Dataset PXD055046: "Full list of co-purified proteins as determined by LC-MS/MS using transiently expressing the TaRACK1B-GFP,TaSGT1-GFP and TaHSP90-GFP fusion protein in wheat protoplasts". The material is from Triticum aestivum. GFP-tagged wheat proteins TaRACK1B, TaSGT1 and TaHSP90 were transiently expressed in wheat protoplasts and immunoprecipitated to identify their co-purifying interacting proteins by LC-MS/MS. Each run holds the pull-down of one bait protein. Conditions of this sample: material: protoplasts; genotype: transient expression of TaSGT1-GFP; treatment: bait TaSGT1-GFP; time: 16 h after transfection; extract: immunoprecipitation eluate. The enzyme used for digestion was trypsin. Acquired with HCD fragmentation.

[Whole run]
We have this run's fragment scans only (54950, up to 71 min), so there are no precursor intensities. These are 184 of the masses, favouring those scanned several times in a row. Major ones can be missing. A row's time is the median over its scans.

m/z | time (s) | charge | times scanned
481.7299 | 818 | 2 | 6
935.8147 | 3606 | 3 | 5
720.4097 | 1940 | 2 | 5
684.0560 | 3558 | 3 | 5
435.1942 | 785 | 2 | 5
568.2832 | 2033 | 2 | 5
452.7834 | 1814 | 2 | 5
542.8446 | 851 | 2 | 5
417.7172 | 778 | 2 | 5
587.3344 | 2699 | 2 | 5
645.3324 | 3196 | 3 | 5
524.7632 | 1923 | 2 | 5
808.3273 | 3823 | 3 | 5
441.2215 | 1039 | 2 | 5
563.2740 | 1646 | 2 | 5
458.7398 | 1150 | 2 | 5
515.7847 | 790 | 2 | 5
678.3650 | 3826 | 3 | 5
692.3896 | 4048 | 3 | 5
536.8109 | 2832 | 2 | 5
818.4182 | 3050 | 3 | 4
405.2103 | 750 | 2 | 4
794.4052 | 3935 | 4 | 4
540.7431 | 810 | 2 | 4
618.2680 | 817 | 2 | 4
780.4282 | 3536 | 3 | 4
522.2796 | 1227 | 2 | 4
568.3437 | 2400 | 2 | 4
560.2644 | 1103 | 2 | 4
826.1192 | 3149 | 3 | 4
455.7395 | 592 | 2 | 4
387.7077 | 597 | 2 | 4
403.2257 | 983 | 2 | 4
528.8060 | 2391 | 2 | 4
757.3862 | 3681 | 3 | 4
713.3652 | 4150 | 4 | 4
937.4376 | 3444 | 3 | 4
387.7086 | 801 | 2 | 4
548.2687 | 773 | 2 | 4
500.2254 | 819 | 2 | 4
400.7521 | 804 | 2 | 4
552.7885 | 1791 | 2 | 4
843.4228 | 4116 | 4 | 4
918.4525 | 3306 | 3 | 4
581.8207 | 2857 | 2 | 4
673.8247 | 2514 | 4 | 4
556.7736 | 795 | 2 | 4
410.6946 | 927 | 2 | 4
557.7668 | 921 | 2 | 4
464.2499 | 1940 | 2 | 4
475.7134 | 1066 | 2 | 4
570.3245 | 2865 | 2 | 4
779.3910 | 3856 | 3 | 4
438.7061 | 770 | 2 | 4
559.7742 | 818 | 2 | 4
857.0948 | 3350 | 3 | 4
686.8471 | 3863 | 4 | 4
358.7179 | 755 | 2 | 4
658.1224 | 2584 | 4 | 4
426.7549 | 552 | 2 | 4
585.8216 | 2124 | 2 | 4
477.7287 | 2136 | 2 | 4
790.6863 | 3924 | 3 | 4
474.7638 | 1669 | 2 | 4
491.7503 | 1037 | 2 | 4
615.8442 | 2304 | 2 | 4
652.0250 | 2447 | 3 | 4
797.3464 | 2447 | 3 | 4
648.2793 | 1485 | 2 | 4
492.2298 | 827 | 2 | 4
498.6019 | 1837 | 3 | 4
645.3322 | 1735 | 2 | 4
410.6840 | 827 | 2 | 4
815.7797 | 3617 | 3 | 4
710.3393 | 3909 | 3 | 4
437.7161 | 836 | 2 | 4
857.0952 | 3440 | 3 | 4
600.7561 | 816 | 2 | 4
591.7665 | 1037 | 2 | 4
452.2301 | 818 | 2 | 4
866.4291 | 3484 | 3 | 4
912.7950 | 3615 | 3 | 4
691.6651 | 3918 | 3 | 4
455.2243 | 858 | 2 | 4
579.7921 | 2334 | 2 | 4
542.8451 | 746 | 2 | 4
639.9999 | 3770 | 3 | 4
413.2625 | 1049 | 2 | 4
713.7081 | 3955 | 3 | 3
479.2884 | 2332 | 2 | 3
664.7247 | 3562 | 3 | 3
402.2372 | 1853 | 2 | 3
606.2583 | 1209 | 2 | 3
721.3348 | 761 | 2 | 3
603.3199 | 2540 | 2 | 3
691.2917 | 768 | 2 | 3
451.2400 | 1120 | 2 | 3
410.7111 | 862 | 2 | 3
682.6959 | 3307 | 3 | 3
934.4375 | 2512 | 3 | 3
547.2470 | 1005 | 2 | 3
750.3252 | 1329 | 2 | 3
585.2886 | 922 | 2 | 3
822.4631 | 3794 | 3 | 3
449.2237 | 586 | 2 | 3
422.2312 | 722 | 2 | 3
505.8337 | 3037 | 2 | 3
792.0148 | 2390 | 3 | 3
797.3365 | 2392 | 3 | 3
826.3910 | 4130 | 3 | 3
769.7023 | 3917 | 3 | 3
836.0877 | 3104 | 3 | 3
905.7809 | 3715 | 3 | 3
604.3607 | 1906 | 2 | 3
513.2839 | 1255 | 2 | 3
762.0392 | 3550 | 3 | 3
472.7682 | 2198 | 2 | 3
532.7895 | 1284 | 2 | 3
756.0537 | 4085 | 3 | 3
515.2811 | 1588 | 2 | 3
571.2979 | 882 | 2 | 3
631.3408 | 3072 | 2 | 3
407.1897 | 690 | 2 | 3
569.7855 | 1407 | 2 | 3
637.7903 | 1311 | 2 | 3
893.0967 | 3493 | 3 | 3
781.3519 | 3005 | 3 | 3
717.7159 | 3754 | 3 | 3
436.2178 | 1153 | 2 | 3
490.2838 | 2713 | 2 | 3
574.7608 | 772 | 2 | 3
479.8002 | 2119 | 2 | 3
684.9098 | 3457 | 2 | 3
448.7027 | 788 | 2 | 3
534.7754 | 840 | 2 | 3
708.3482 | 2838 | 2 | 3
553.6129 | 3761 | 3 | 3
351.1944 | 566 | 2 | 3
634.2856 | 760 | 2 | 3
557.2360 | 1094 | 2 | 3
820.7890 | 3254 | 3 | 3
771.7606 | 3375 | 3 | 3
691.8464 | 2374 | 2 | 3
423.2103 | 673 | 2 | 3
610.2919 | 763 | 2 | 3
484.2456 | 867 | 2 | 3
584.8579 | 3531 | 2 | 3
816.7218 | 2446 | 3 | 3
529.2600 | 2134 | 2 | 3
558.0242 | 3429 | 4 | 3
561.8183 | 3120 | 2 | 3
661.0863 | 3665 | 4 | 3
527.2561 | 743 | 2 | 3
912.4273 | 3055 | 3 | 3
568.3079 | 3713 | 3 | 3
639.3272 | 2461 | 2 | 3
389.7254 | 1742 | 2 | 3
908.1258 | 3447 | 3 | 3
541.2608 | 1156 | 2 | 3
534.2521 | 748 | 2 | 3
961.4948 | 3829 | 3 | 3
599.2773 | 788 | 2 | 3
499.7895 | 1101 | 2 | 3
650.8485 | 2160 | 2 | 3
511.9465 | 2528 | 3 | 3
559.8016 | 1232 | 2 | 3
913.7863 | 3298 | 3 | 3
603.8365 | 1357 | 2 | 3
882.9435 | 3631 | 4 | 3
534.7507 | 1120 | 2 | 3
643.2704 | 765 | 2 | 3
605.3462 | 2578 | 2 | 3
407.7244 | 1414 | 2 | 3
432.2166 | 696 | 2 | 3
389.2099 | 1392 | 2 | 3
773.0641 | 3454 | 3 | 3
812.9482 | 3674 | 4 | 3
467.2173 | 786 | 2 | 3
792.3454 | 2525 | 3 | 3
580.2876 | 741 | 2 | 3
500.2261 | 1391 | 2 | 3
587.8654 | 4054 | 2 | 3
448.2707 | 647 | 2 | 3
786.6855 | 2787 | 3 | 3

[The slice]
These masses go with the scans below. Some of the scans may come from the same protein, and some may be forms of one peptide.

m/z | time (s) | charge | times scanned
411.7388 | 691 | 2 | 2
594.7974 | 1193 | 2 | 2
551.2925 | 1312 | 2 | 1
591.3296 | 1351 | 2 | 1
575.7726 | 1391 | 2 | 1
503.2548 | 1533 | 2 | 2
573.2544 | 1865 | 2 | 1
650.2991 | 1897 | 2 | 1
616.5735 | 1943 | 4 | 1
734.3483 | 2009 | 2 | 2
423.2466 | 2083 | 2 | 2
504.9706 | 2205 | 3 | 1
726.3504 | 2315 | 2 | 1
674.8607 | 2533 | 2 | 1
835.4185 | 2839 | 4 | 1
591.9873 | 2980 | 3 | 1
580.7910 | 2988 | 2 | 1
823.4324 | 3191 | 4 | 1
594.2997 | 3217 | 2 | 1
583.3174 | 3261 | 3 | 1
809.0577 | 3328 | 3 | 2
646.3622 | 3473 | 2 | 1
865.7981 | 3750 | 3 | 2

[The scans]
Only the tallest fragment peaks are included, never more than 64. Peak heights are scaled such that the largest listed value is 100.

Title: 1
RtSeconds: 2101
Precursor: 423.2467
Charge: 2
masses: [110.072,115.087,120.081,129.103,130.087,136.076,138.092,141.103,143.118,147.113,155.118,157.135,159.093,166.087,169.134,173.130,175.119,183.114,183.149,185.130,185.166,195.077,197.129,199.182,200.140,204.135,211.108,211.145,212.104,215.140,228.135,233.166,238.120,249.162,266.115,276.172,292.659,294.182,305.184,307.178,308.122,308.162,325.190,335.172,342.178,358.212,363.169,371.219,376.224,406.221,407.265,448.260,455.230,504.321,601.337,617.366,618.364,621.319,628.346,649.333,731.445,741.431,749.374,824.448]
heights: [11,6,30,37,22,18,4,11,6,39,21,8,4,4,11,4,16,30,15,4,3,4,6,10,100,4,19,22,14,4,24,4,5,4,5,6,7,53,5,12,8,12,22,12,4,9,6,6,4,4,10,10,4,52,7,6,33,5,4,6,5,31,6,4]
Proposed peptide: NLNPLFK
Confidence: high
Protein: 4-coumarate--CoA ligase (CFC21_095913, A0A9R1LR49)
Fragment ions: 147.11 = y1, 294.18 = y2, 407.27 = y3, 504.32 = y4, 618.36 = y5, 731.45 = y6, 228.14 = b2, 342.18 = b3, 129.10 = y1-H2O, 130.09 = y1-NH3, 276.17 = y2-H2O, 601.34 = y5-NH3, 211.11 = b2-NH3, 200.14 = a2, 183.15 = int(PL-CO), 211.15 = int(PL), 212.10 = int(NP), 325.19 = int(LNP), 358.21 = int(PLF), 120.08 = Imm-F

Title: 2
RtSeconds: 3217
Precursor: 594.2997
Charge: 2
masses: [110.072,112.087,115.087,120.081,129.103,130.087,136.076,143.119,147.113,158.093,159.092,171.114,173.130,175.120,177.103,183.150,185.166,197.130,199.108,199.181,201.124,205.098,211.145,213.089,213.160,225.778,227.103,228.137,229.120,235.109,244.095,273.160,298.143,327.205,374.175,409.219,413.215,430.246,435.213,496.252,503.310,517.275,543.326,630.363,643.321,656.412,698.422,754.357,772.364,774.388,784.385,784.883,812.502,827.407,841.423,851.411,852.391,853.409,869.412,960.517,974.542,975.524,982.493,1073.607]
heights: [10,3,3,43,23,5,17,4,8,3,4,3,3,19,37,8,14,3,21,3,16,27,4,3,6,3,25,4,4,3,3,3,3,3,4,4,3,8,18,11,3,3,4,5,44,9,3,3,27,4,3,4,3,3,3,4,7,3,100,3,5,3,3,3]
Proposed peptide: GFIPEFSSFR with an M+1 precursor
Confidence: high
Protein: Pentacotripeptide-repeat region of PRORP domain-containing protein (CFC21_073427, A0A9R1HMG8)
Fragment ions: 175.12 = y1, 409.22 = y3, 496.25 = y4, 643.32 = y5, 772.36 = y6, 869.41 = y7, 435.21 = y7^2+, 982.49 = y8, 205.10 = b2, 158.09 = y1-NH3, 754.36 = y6-H2O, 851.41 = y7-H2O, 852.39 = y7-NH3, 177.10 = a2, 183.15 = int(IP-CO), 199.11 = int(PE-CO), 211.15 = int(IP), 227.10 = int(PE), 235.11 = int(FS), 112.09 = Imm-R-NH3, 120.08 = Imm-F

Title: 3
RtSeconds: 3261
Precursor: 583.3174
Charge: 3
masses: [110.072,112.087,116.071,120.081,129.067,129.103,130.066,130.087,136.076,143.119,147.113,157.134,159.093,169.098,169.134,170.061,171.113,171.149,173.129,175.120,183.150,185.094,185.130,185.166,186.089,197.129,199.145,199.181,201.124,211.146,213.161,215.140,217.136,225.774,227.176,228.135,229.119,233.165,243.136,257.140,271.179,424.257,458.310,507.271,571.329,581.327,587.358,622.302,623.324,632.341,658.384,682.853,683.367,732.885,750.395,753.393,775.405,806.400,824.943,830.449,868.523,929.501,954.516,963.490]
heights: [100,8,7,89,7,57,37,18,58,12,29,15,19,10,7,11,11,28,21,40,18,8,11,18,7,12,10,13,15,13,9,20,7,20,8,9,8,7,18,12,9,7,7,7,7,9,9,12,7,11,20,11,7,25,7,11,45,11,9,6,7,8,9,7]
Proposed peptide: VVGQTEAVNAVAEAVLR with a sodium ion in place of a proton (+21.982 Da); the site is not settled
Confidence: fairly high
Protein: Chaperone protein ClpB1 (LOC123182660, A0A3B5ZYT4)
Fragment ions: 175.12 = y1, 458.31 = y4, 587.36 = y5, 658.38 = y6, 632.34 = y12^2+, 682.85 = y13^2+, 775.41 = y15^2+, 824.94 = y16^2+, 199.15 = b2, 806.40 = b8, 271.18 = y2-NH3, 623.32 = y12-H2O^2+, 171.15 = a2, 112.09 = Imm-R-NH3

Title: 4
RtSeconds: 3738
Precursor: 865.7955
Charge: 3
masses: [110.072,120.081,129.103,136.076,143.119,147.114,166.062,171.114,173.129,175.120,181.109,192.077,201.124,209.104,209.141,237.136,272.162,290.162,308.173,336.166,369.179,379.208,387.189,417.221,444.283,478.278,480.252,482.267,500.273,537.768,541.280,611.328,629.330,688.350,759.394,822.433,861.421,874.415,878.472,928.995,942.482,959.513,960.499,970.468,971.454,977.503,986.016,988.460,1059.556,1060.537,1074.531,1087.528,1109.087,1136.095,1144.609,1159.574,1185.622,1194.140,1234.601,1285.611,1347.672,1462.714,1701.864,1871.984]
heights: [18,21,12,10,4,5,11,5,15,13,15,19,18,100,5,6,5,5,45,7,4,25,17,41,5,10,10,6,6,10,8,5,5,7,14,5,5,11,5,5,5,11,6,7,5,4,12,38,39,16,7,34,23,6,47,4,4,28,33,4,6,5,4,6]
Proposed peptide: AHVAVFNTLLQVLDDGRLTDGQGR
Confidence: fairly high
Protein: Chaperone protein ClpB1 (LOC123182660, A0A3B5ZYT4)
Fragment ions: 175.12 = y1, 417.22 = y4, 959.51 = y9, 480.25 = y9^2+, 1074.53 = y10, 537.77 = y10^2+, 878.47 = y16^2+, 929.00 = y17^2+, 986.02 = y18^2+, 1059.56 = y19^2+, 1109.09 = y20^2+, 1144.61 = y21^2+, 1194.14 = y22^2+, 209.10 = b2, 308.17 = b3, 379.21 = b4, 478.28 = b5, 942.48 = y9-NH3, 1285.61 = y12-NH3, 977.50 = y18-NH3^2+, 1136.10 = y21-NH3^2+, 1185.62 = y22-NH3^2+, 290.16 = b3-H2O, 822.43 = b8-H2O, 181.11 = a2, 143.12 = int(VA-CO), 171.11 = int(VA), 209.14 = int(HV-CO), 237.14 = int(HV), 387.19 = int(LTDG), 110.07 = Imm-H, 120.08 = Imm-F

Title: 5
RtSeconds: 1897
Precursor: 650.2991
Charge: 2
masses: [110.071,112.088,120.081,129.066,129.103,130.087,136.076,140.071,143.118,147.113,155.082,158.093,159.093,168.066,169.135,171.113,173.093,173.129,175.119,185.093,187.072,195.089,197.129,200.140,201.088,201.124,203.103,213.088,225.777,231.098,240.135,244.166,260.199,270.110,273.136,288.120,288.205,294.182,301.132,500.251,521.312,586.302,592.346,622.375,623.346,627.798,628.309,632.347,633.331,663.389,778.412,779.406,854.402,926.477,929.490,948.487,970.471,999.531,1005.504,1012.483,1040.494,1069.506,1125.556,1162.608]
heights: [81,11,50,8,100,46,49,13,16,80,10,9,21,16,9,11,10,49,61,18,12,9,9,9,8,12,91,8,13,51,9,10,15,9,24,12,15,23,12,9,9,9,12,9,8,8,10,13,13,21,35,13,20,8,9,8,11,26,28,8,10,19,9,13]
Proposed peptide: TEGSM[Oxidation]DAANLFK
Confidence: high
Protein: Chaperone protein ClpB1 (LOC123182660, A0A3B5ZYT4)
Fragment ions: 147.11 = y1, 294.18 = y2, 521.31 = y4, 592.35 = y5, 663.39 = y6, 778.41 = y7, 1012.48 = y9, 1069.51 = y10, 231.10 = b2, 288.12 = b3, 129.10 = y1-H2O, 130.09 = y1-NH3, 948.49 = y9-CH4SO, 1005.50 = y10-CH4SO, 213.09 = b2-H2O, 270.11 = b3-H2O, 203.10 = a2, 120.08 = Imm-F

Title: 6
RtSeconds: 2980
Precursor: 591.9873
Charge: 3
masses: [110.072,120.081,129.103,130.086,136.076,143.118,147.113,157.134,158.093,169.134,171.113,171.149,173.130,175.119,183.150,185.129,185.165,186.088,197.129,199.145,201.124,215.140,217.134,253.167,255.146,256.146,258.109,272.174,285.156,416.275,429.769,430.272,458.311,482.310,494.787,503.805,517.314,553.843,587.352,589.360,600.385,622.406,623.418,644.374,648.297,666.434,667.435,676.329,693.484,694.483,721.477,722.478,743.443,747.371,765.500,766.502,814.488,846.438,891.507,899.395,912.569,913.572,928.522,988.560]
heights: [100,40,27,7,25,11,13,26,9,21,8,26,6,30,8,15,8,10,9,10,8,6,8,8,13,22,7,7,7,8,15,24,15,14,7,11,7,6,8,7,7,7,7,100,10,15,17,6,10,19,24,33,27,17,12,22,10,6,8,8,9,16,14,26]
Proposed peptide: VVGQYEAVNAVGEAVLR
Confidence: high
Protein: a variant or close relative of Chaperone protein ClpB1 (LOC123182660, A0A3B5ZYT4)
Fragment ions: 175.12 = y1, 458.31 = y4, 587.35 = y5, 644.37 = y6, 743.44 = y7, 814.49 = y8, 928.52 = y9, 199.15 = b2, 676.33 = b6, 747.37 = b7, 846.44 = b8, 158.09 = y1-NH3, 171.15 = a2, 258.11 = int(GEA), 285.16 = int(VGQ), 136.08 = Imm-Y
Likely also present: LRPVVGVHFVALPLPR, charge 3, m/z 590.70; its peaks: 272.17 = y2, 482.31 = y4, 622.41 = b6, 666.43 = y6, 721.48 = b7, 765.50 = y7, 912.57 = y8

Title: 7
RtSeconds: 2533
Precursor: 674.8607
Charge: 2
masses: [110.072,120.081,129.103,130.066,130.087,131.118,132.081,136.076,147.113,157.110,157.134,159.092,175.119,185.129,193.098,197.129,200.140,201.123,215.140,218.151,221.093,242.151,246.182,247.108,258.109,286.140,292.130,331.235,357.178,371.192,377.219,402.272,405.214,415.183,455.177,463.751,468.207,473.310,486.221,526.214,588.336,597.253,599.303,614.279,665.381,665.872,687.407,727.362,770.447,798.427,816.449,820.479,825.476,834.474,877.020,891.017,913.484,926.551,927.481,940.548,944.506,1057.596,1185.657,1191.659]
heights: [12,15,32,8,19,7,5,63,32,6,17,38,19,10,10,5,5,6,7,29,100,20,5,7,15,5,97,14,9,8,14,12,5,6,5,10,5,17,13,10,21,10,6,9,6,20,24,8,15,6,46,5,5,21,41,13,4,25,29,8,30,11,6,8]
Proposed peptide: YGALQEVDAAIAK
Confidence: high
Protein: a variant or close relative of Chaperone protein ClpB1 (LOC123182660, A0A3B5ZYT4)
Fragment ions: 147.11 = y1, 218.15 = y2, 331.24 = y3, 402.27 = y4, 473.31 = y5, 588.34 = y6, 687.41 = y7, 816.45 = y8, 944.51 = y9, 1057.60 = y10, 1185.66 = y12, 221.09 = b2, 292.13 = b3, 405.21 = b4, 129.10 = y1-H2O, 130.09 = y1-NH3, 200.14 = y2-H2O, 201.12 = y2-NH3, 927.48 = y9-NH3, 463.75 = y9-H2O^2+, 193.10 = a2, 377.22 = a4, 157.13 = int(AL-CO), 185.13 = int(AL), 242.15 = int(LQ), 258.11 = int(QE), 286.14 = int(VDA), 357.18 = int(QEV), 371.19 = int(LQE), 415.18 = int(EVDA), 136.08 = Imm-Y

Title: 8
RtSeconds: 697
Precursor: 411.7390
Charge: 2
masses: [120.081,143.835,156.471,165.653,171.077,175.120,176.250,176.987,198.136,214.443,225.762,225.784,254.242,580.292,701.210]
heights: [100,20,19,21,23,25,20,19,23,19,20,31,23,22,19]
Proposed peptide: [Acetyl]-AGALHRR
Confidence: low
Protein: ERAD-associated E3 ubiquitin-protein ligase component HRD3A (CFC21_051668, A0A9R1G6Q6), if the peptide is right
Fragment ions: 175.12 = y1, 171.08 = b2

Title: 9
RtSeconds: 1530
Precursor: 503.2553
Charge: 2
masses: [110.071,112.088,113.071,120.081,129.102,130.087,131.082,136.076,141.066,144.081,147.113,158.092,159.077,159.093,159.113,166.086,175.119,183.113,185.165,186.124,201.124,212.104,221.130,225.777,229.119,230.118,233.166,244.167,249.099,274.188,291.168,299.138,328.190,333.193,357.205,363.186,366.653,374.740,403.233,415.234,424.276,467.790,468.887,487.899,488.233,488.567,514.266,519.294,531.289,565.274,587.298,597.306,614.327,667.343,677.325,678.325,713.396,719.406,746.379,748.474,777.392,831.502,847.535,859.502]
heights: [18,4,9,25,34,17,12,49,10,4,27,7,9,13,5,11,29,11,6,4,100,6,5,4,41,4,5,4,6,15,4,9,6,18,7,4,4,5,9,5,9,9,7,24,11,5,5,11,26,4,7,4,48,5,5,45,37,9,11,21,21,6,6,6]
Proposed peptide: DLVM[Oxidation]QEVR
Confidence: high
Protein: Chaperone protein ClpB1 (LOC123182660, A0A3B5ZYT4)
Fragment ions: 175.12 = y1, 274.19 = y2, 403.23 = y3, 531.29 = y4, 678.33 = y5, 777.39 = y6, 229.12 = b2, 328.19 = b3, 158.09 = y1-NH3, 514.27 = y4-NH3, 614.33 = y5-CH4SO, 713.40 = y6-CH4SO, 201.12 = a2, 112.09 = Imm-R-NH3

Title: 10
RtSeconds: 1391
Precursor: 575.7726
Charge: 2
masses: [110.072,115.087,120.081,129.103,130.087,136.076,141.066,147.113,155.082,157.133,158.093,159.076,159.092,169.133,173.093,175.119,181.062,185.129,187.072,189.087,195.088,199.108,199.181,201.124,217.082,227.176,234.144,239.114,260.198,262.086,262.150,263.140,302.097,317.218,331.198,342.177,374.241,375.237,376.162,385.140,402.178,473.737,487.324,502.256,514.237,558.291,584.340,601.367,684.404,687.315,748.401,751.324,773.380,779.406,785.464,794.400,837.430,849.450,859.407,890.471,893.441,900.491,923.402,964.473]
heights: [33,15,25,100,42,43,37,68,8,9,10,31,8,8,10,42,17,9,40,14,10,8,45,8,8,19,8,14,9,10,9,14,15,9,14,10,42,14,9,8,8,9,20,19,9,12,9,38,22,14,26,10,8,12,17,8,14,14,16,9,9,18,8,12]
Proposed peptide: ADDTM[Oxidation]NLGGIK
Confidence: high
Protein: 4-coumarate--CoA ligase (CFC21_095913, A0A9R1LR49)
Fragment ions: 147.11 = y1, 260.20 = y2, 317.22 = y3, 374.24 = y4, 487.32 = y5, 601.37 = y6, 748.40 = y7, 849.45 = y8, 964.47 = y9, 187.07 = b2, 302.10 = b3, 129.10 = y1-H2O, 130.09 = y1-NH3, 584.34 = y6-NH3, 684.40 = y7-CH4SO, 473.74 = y9-H2O^2+, 385.14 = b4-H2O, 159.08 = a2, 342.18 = int(NLGG)

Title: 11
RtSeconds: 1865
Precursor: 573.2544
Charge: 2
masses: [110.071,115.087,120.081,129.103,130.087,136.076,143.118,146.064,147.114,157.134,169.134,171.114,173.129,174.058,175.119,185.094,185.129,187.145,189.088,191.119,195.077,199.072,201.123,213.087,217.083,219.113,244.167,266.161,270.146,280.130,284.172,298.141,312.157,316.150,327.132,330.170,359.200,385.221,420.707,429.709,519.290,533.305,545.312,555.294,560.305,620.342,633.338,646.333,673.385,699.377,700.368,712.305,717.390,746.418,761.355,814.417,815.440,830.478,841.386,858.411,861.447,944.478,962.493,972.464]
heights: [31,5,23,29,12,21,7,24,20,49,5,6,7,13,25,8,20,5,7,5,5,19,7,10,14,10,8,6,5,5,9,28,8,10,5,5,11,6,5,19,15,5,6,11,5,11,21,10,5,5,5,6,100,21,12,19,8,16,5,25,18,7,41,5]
Proposed peptide: [Acetyl]-MNPDNFTHK
Confidence: high
Protein: Chaperone protein ClpB1 (LOC123182660, A0A3B5ZYT4)
Fragment ions: 147.11 = y1, 284.17 = y2, 385.22 = y3, 646.33 = y5, 761.36 = y6, 858.41 = y7, 429.71 = y7^2+, 972.46 = y8, 174.06 = b1, 129.10 = y1-H2O, 130.09 = y1-NH3, 266.16 = y2-H2O, 841.39 = y7-NH3, 420.71 = y7-H2O^2+, 146.06 = a1, 327.13 = int(NPD), 712.31 = int(PDNFTH), 110.07 = Imm-H, 120.08 = Imm-F
Likely also present: ESVLPSSVTAR, charge 2, m/z 573.31; its peaks: 175.12 = y1, 217.08 = b2, 316.15 = b3, 533.31 = y5, 717.39 = y7, 830.48 = y8

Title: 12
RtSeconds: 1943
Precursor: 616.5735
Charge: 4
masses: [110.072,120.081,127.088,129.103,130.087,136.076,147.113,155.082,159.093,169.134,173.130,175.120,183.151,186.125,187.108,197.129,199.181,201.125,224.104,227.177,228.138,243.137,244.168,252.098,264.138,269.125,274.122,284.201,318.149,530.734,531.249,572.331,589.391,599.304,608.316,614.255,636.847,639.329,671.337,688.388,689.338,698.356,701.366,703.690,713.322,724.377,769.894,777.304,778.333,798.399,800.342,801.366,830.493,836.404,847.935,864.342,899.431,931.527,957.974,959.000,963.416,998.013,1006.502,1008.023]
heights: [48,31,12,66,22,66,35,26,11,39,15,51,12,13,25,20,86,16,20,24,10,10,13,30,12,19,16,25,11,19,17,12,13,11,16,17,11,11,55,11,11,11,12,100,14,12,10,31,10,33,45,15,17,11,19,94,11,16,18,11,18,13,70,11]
Proposed peptide: LIGAPPGYVGHEEGGQLTEQVRR
Confidence: high
Protein: Chaperone protein ClpB1 (LOC123182660, A0A3B5ZYT4)
Fragment ions: 175.12 = y1, 636.85 = y11^2+, 701.37 = y12^2+, 769.89 = y13^2+, 798.40 = y14^2+, 847.94 = y15^2+, 957.97 = y17^2+, 1006.50 = y18^2+, 671.34 = y18^3+, 703.69 = y19^3+, 227.18 = b2, 284.20 = b3, 689.34 = b14^2+, 199.18 = a2, 127.09 = int(PG-CO), 155.08 = int(PG), 110.07 = Imm-H, 136.08 = Imm-Y

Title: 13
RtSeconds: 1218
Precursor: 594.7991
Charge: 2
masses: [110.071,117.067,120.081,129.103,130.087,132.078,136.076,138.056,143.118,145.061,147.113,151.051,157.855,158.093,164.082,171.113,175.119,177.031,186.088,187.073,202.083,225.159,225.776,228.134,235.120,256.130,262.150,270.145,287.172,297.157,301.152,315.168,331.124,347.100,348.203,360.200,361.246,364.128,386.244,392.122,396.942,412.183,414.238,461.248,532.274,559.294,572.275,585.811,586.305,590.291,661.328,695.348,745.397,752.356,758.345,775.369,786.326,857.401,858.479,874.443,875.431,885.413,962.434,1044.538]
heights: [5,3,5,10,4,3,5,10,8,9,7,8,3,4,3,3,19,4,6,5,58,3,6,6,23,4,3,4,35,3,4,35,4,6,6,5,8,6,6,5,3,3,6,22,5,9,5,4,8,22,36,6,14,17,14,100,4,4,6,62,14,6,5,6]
Proposed peptide: SGGLVNAETGQR
Confidence: high
Protein: Chaperone protein ClpB1 (LOC123182660, A0A3B5ZYT4)
Fragment ions: 175.12 = y1, 360.20 = y3, 461.25 = y4, 590.29 = y5, 661.33 = y6, 775.37 = y7, 874.44 = y8, 1044.54 = y10, 145.06 = b2, 202.08 = b3, 315.17 = b4, 414.24 = b5, 158.09 = y1-NH3, 572.28 = y5-H2O, 758.35 = y7-NH3, 297.16 = b4-H2O, 117.07 = a2, 287.17 = a4, 386.24 = a5, 143.12 = int(GL-CO), 171.11 = int(GL), 186.09 = int(NA), 228.13 = int(GGL)

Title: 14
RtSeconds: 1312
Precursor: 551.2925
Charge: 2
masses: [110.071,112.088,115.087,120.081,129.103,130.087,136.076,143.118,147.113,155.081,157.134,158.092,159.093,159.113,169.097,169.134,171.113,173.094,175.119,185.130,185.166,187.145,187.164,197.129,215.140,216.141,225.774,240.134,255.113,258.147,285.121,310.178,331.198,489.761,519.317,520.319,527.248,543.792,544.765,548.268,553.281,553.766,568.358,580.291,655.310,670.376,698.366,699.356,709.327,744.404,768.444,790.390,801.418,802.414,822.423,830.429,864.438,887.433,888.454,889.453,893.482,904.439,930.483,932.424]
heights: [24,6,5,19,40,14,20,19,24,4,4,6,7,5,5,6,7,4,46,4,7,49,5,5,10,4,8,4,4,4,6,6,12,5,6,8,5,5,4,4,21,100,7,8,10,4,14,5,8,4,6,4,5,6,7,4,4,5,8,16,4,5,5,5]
Proposed peptide: unassigned

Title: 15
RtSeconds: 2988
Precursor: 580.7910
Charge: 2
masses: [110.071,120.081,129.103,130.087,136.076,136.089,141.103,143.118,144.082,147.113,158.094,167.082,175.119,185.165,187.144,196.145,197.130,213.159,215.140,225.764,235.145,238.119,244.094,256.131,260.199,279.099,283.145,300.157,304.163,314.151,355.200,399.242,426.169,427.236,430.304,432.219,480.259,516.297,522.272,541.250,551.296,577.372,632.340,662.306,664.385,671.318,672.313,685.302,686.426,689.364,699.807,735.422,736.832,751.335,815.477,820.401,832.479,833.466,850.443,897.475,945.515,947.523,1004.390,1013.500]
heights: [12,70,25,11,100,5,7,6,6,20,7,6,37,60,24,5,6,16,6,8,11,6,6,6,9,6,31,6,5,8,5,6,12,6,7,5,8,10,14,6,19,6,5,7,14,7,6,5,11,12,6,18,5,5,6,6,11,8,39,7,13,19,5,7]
Proposed peptide: FYDALATFGR
Confidence: high
Protein: Pentacotripeptide-repeat region of PRORP domain-containing protein (CFC21_073427, A0A9R1HMG8)
Fragment ions: 175.12 = y1, 480.26 = y4, 551.30 = y5, 664.39 = y6, 735.42 = y7, 850.44 = y8, 1013.50 = y9, 426.17 = b3, 158.09 = y1-NH3, 283.15 = a2, 279.10 = int(YD), 300.16 = int(DAL), 120.08 = Imm-F, 136.08 = Imm-Y

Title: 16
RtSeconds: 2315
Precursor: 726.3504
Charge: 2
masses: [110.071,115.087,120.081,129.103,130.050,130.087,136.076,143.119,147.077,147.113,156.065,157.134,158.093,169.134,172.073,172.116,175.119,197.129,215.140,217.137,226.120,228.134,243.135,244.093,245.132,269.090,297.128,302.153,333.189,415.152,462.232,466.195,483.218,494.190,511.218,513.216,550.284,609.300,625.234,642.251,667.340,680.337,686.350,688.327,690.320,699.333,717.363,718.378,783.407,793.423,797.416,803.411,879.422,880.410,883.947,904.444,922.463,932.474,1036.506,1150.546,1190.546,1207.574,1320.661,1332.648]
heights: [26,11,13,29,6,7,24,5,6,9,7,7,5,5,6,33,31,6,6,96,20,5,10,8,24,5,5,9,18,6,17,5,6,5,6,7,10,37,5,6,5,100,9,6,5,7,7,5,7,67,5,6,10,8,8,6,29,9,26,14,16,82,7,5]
Proposed peptide: MLGNNEIAFESAR
Confidence: high
Protein: Malic enzyme (LOC123188587, A0A3B6AWB6)
Fragment ions: 175.12 = y1, 333.19 = y3, 462.23 = y4, 609.30 = y5, 680.34 = y6, 793.42 = y7, 922.46 = y8, 1036.51 = y9, 1150.55 = y10, 1207.57 = y11, 1320.66 = y12, 245.13 = b2, 302.15 = b3, 158.09 = y1-NH3, 1190.55 = y11-NH3, 513.22 = b5-NH3, 642.25 = b6-NH3, 217.14 = a2, 172.07 = int(GN), 215.14 = int(EI-CO), 243.14 = int(EI), 244.09 = int(NE), 120.08 = Imm-F

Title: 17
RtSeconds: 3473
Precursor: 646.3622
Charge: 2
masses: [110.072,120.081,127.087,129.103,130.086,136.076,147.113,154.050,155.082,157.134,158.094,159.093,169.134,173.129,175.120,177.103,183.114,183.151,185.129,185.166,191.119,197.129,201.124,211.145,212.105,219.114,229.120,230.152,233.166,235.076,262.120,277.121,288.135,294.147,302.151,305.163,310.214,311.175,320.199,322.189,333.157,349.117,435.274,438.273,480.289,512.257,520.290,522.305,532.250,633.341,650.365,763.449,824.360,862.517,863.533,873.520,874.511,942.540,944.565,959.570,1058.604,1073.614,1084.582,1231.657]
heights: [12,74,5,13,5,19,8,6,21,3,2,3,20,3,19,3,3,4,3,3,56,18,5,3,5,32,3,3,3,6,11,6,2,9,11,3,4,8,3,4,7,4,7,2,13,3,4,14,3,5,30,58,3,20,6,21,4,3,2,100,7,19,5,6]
Proposed peptide: AFNPVIQSLFR
Confidence: high
Protein: Pentacotripeptide-repeat region of PRORP domain-containing protein (CFC21_073427, A0A9R1HMG8)
Fragment ions: 175.12 = y1, 322.19 = y2, 435.27 = y3, 522.31 = y4, 650.37 = y5, 763.45 = y6, 862.52 = y7, 959.57 = y8, 480.29 = y8^2+, 1073.61 = y9, 219.11 = b2, 333.16 = b3, 158.09 = y1-NH3, 633.34 = y5-NH3, 942.54 = y8-NH3, 512.26 = b5-NH3, 191.12 = a2, 305.16 = a3, 169.13 = int(PV-CO), 173.13 = int(SL-CO), 183.11 = int(SL-H2O), 197.13 = int(PV), 201.12 = int(SL), 212.11 = int(NP), 262.12 = int(FN), 310.21 = int(PVI), 311.18 = int(NPV), 438.27 = int(PVIQ), 120.08 = Imm-F

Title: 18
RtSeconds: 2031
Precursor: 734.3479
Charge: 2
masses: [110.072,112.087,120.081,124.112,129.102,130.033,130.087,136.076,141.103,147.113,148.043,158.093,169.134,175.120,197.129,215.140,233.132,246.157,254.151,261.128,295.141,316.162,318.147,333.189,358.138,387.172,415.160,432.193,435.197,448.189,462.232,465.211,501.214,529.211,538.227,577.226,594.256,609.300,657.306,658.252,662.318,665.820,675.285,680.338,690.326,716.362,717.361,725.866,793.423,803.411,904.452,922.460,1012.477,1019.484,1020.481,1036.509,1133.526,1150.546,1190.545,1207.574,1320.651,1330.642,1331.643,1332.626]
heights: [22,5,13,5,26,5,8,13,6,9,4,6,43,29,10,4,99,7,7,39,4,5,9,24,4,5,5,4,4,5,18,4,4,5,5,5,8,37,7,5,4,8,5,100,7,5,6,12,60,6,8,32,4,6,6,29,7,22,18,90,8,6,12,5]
Against scan 16, this peptide measures about 15.99 Da heavier. Recurring here: that scan's y5, y6, y7, y8, y9, y10, y11 and y12. Moved by the same mass: scan 16's b2 to 261.13, b3 to 318.15.
Proposed peptide: M[Oxidation]LGNNEIAFESAR
Confidence: high
Protein: Malic enzyme (LOC123188587, A0A3B6AWB6)
Fragment ions: 175.12 = y1, 246.16 = y2, 333.19 = y3, 462.23 = y4, 609.30 = y5, 680.34 = y6, 793.42 = y7, 922.46 = y8, 1036.51 = y9, 1150.55 = y10, 1207.57 = y11, 1320.65 = y12, 261.13 = b2, 318.15 = b3, 432.19 = b4, 675.29 = b6, 158.09 = y1-NH3, 316.16 = y3-NH3, 904.45 = y8-H2O, 1019.48 = y9-NH3, 1133.53 = y10-NH3, 1190.55 = y11-NH3, 197.13 = b2-CH4SO, 254.15 = b3-CH4SO, 529.21 = b5-NH3, 658.25 = b6-NH3, 233.13 = a2, 358.14 = int(NNE), 415.16 = int(GNNE), 112.09 = Imm-R-NH3, 120.08 = Imm-F, 1020.48 = y9-NH3 M+1

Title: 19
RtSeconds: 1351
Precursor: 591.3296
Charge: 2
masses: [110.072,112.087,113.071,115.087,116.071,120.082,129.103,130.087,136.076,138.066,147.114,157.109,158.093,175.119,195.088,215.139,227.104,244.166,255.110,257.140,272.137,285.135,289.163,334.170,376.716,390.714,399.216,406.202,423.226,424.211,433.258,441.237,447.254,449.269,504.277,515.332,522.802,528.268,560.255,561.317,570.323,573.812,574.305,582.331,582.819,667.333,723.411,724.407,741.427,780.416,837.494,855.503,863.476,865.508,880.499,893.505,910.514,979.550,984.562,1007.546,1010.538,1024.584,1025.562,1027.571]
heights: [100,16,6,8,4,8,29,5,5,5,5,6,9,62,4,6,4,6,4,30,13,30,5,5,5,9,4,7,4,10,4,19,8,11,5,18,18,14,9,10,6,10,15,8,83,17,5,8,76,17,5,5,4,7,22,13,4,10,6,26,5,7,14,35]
Proposed peptide: HFRPELLNR
Confidence: high
Protein: Chaperone protein ClpB1 (LOC123182660, A0A3B5ZYT4)
Fragment ions: 175.12 = y1, 289.16 = y2, 515.33 = y4, 741.43 = y6, 449.27 = y7^2+, 522.80 = y8^2+, 285.14 = b2, 441.24 = b3, 667.33 = b5, 334.17 = b5^2+, 780.42 = b6, 390.71 = b6^2+, 893.51 = b7, 447.25 = b7^2+, 1007.55 = b8, 504.28 = b8^2+, 157.11 = y1-H2O, 158.09 = y1-NH3, 272.14 = y2-NH3, 723.41 = y6-H2O, 724.41 = y6-NH3, 880.50 = y7-NH3, 1027.57 = y8-NH3, 423.23 = b3-H2O, 424.21 = b3-NH3, 257.14 = a2, 865.51 = a7, 979.55 = a8, 582.33 = precursor-H2O^2+, 582.82 = precursor-NH3^2+, 227.10 = int(PE), 110.07 = Imm-H, 112.09 = Imm-R-NH3, 120.08 = Imm-F

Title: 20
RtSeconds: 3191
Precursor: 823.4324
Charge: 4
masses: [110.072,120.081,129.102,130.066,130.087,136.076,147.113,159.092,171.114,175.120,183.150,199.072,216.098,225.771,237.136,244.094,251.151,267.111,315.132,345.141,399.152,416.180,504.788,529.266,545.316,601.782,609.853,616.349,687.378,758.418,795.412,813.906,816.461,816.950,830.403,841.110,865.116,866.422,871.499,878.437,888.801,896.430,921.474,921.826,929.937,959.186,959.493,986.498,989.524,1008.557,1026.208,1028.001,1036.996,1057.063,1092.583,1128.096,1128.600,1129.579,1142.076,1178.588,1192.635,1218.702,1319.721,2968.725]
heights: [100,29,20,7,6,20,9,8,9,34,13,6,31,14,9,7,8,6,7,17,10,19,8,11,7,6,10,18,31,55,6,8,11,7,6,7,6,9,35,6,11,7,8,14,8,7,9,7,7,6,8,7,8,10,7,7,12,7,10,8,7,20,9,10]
Proposed peptide: TNEALVAAHEAASEAGHAQITPLHLAAALAADR
Confidence: fairly high
Protein: a variant or close relative of Chaperone protein ClpB1 (LOC123182660, A0A3B5ZYT4)
Fragment ions: 175.12 = y1, 616.35 = y6, 687.38 = y7, 758.42 = y8, 871.50 = y9, 1008.56 = y10, 504.79 = y10^2+, 1218.70 = y12, 609.85 = y12^2+, 1319.72 = y13, 816.46 = y16^2+, 1057.06 = y21^2+, 1092.58 = y22^2+, 1128.10 = y23^2+, 1192.64 = y24^2+, 795.41 = y24^3+, 841.11 = y25^3+, 921.47 = y28^3+, 959.19 = y29^3+, 216.10 = b2, 345.14 = b3, 416.18 = b4, 529.27 = b5, 1178.59 = b12, 830.40 = b17^2+, 929.94 = b19^2+, 986.50 = b20^2+, 1037.00 = b21^2+, 1142.08 = b23^2+, 199.07 = b2-NH3, 399.15 = b4-NH3, 1028.00 = b21-H2O^2+, 171.11 = int(VA), 244.09 = int(NE), 251.15 = int(LH), 267.11 = int(HE), 315.13 = int(NEA), 110.07 = Imm-H, 1128.60 = y23^2+ M+1

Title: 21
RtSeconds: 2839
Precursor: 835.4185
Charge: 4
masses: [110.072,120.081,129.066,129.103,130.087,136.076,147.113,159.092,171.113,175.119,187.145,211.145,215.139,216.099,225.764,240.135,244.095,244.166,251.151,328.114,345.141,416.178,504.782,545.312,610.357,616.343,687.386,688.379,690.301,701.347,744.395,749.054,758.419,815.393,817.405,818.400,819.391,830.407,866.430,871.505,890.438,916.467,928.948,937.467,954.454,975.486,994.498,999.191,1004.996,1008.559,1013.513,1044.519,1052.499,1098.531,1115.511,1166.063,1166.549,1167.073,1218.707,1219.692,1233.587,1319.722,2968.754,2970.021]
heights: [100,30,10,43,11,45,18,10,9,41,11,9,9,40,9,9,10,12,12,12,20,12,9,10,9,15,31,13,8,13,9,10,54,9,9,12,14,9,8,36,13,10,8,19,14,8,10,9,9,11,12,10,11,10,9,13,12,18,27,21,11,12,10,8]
Proposed peptide: TNEALAAAHEM[Oxidation]ASEAGHAQLTPLHLAAALAADR
Confidence: fairly high
Protein: a variant or close relative of Chaperone protein ClpB1 (LOC123182660, A0A3B5ZYT4)
Fragment ions: 175.12 = y1, 545.31 = y5, 616.34 = y6, 687.39 = y7, 758.42 = y8, 871.51 = y9, 1008.56 = y10, 504.78 = y10^2+, 1218.71 = y12, 1319.72 = y13, 866.43 = y25^3+, 937.47 = y28^3+, 216.10 = b2, 345.14 = b3, 416.18 = b4, 1166.06 = b23^2+, 328.11 = b3-NH3, 129.07 = int(AG), 187.15 = int(LT-CO), 211.15 = int(PL), 215.14 = int(LT), 244.10 = int(NE), 251.15 = int(LH), 110.07 = Imm-H

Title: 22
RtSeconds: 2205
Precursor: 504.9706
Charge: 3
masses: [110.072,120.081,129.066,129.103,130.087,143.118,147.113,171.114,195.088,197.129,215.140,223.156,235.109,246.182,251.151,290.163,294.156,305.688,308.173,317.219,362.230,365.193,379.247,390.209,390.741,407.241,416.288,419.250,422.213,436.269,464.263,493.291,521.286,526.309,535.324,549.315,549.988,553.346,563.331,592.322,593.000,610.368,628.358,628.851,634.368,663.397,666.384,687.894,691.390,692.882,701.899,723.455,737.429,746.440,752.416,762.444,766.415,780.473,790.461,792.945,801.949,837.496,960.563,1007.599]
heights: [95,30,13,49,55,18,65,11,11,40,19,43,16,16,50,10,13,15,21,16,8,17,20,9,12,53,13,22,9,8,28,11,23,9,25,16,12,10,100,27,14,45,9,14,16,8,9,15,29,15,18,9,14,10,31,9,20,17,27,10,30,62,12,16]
Proposed peptide: HLGVVGLGGLGHVAVK
Confidence: high
Protein: cinnamyl-alcohol dehydrogenase (LOC123103702, A0A3B6KID6)
Fragment ions: 147.11 = y1, 246.18 = y2, 317.22 = y3, 416.29 = y4, 553.35 = y5, 610.37 = y6, 305.69 = y6^2+, 723.46 = y7, 362.23 = y7^2+, 780.47 = y8, 390.74 = y8^2+, 837.50 = y9, 419.25 = y9^2+, 1007.60 = y11, 251.15 = b2, 308.17 = b3, 407.24 = b4, 563.33 = b6, 790.46 = b9, 960.56 = b11, 549.32 = b12^2+, 634.37 = b14^2+, 129.10 = y1-H2O, 130.09 = y1-NH3, 290.16 = b3-H2O, 223.16 = a2, 379.25 = a4, 143.12 = int(LG-CO), 171.11 = int(LG), 195.09 = int(GH), 294.16 = int(GHV), 365.19 = int(GLGH), 110.07 = Imm-H

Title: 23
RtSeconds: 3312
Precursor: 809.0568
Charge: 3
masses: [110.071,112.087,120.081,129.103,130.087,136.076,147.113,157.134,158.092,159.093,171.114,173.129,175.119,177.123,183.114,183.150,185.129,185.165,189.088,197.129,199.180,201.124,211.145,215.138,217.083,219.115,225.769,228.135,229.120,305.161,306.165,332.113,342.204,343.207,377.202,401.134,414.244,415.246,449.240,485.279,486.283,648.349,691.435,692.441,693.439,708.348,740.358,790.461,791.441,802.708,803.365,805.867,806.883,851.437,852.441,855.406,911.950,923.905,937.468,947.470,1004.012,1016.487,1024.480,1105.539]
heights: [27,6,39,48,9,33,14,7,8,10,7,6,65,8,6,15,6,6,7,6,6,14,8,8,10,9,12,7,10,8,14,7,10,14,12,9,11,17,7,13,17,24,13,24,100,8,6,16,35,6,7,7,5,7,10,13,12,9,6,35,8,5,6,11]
Proposed peptide: TDDSIAIVWRDEGFGDYPVNR
Confidence: fairly high
Protein: 4-coumarate--CoA ligase (CFC21_095913, A0A9R1LR49)
Fragment ions: 175.12 = y1, 485.28 = y4, 648.35 = y5, 1024.48 = y9, 805.87 = y13^2+, 855.41 = y14^2+, 911.95 = y15^2+, 947.47 = y16^2+, 1004.01 = y17^2+, 217.08 = b2, 332.11 = b3, 158.09 = y1-NH3, 401.13 = b4-H2O, 189.09 = a2, 112.09 = Imm-R-NH3, 120.08 = Imm-F, 136.08 = Imm-Y, 159.09 = Imm-W

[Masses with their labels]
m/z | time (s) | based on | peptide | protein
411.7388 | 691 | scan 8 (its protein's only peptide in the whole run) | [Acetyl]-AGALHRR (only a guess) | ERAD-associated E3 ubiquitin-protein ligase component HRD3A (A0A9R1G6Q6), if the peptide is right (rests on one peptide)
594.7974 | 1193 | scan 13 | SGGLVNAETGQR | Chaperone protein ClpB1 (A0A3B5ZYT4)
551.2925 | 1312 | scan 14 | no label | -
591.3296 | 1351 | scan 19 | HFRPELLNR | Chaperone protein ClpB1 (A0A3B5ZYT4)
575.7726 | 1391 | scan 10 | ADDTM[Oxidation]NLGGIK | 4-coumarate--CoA ligase (A0A9R1LR49)
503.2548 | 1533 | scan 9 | DLVM[Oxidation]QEVR | Chaperone protein ClpB1 (A0A3B5ZYT4)
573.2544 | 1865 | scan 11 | [Acetyl]-MNPDNFTHK | Chaperone protein ClpB1 (A0A3B5ZYT4)
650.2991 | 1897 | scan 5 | TEGSM[Oxidation]DAANLFK | Chaperone protein ClpB1 (A0A3B5ZYT4)
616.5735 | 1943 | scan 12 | LIGAPPGYVGHEEGGQLTEQVRR | Chaperone protein ClpB1 (A0A3B5ZYT4)
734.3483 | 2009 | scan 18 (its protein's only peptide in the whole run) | M[Oxidation]LGNNEIAFESAR | Malic enzyme (A0A3B6AWB6) (rests on one peptide)
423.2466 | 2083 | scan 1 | NLNPLFK | 4-coumarate--CoA ligase (A0A9R1LR49)
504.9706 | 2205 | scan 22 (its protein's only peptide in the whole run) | HLGVVGLGGLGHVAVK | cinnamyl-alcohol dehydrogenase (A0A3B6KID6) (rests on one peptide)
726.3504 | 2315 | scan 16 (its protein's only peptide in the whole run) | MLGNNEIAFESAR | Malic enzyme (A0A3B6AWB6) (rests on one peptide)
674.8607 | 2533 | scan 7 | YGALQEVDAAIAK | a variant or close relative of Chaperone protein ClpB1 (A0A3B5ZYT4)
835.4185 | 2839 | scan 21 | TNEALAAAHEM[Oxidation]ASEAGHAQLTPLHLAAALAADR | a variant or close relative of Chaperone protein ClpB1 (A0A3B5ZYT4)
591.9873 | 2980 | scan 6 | VVGQYEAVNAVGEAVLR | a variant or close relative of Chaperone protein ClpB1 (A0A3B5ZYT4)
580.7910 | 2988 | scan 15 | FYDALATFGR | Pentacotripeptide-repeat region of PRORP domain-containing protein (A0A9R1HMG8)
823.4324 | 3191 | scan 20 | TNEALVAAHEAASEAGHAQITPLHLAAALAADR | a variant or close relative of Chaperone protein ClpB1 (A0A3B5ZYT4)
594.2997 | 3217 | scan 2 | GFIPEFSSFR with an M+1 precursor | Pentacotripeptide-repeat region of PRORP domain-containing protein (A0A9R1HMG8)
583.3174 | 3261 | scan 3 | VVGQTEAVNAVAEAVLR plus a sodium ion in place of a proton (+21.982 Da), site not determined | Chaperone protein ClpB1 (A0A3B5ZYT4)
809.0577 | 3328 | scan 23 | TDDSIAIVWRDEGFGDYPVNR | 4-coumarate--CoA ligase (A0A9R1LR49)
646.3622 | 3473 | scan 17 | AFNPVIQSLFR | Pentacotripeptide-repeat region of PRORP domain-containing protein (A0A9R1HMG8)
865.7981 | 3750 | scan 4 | AHVAVFNTLLQVLDDGRLTDGQGR | Chaperone protein ClpB1 (A0A3B5ZYT4)

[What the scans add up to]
- Scans 1, 10 and 23: 3 peptides of 4-coumarate--CoA ligase (CFC21_095913, A0A9R1LR49). These scans cover residues 192-212, 612-622 and 686-692 of its 729 residues.
- Scans 2, 15 and 17: 3 peptides of Pentacotripeptide-repeat region of PRORP domain-containing protein (CFC21_073427, A0A9R1HMG8). These scans cover residues 615-625, 679-688 and 733-742 of its 754 residues.
- Scans 3, 4, 5, 6, 7, 9, 11, 12, 13, 19, 20 and 21: 12 peptides of Chaperone protein ClpB1 (LOC123182660, A0A3B5ZYT4) or of its close relatives.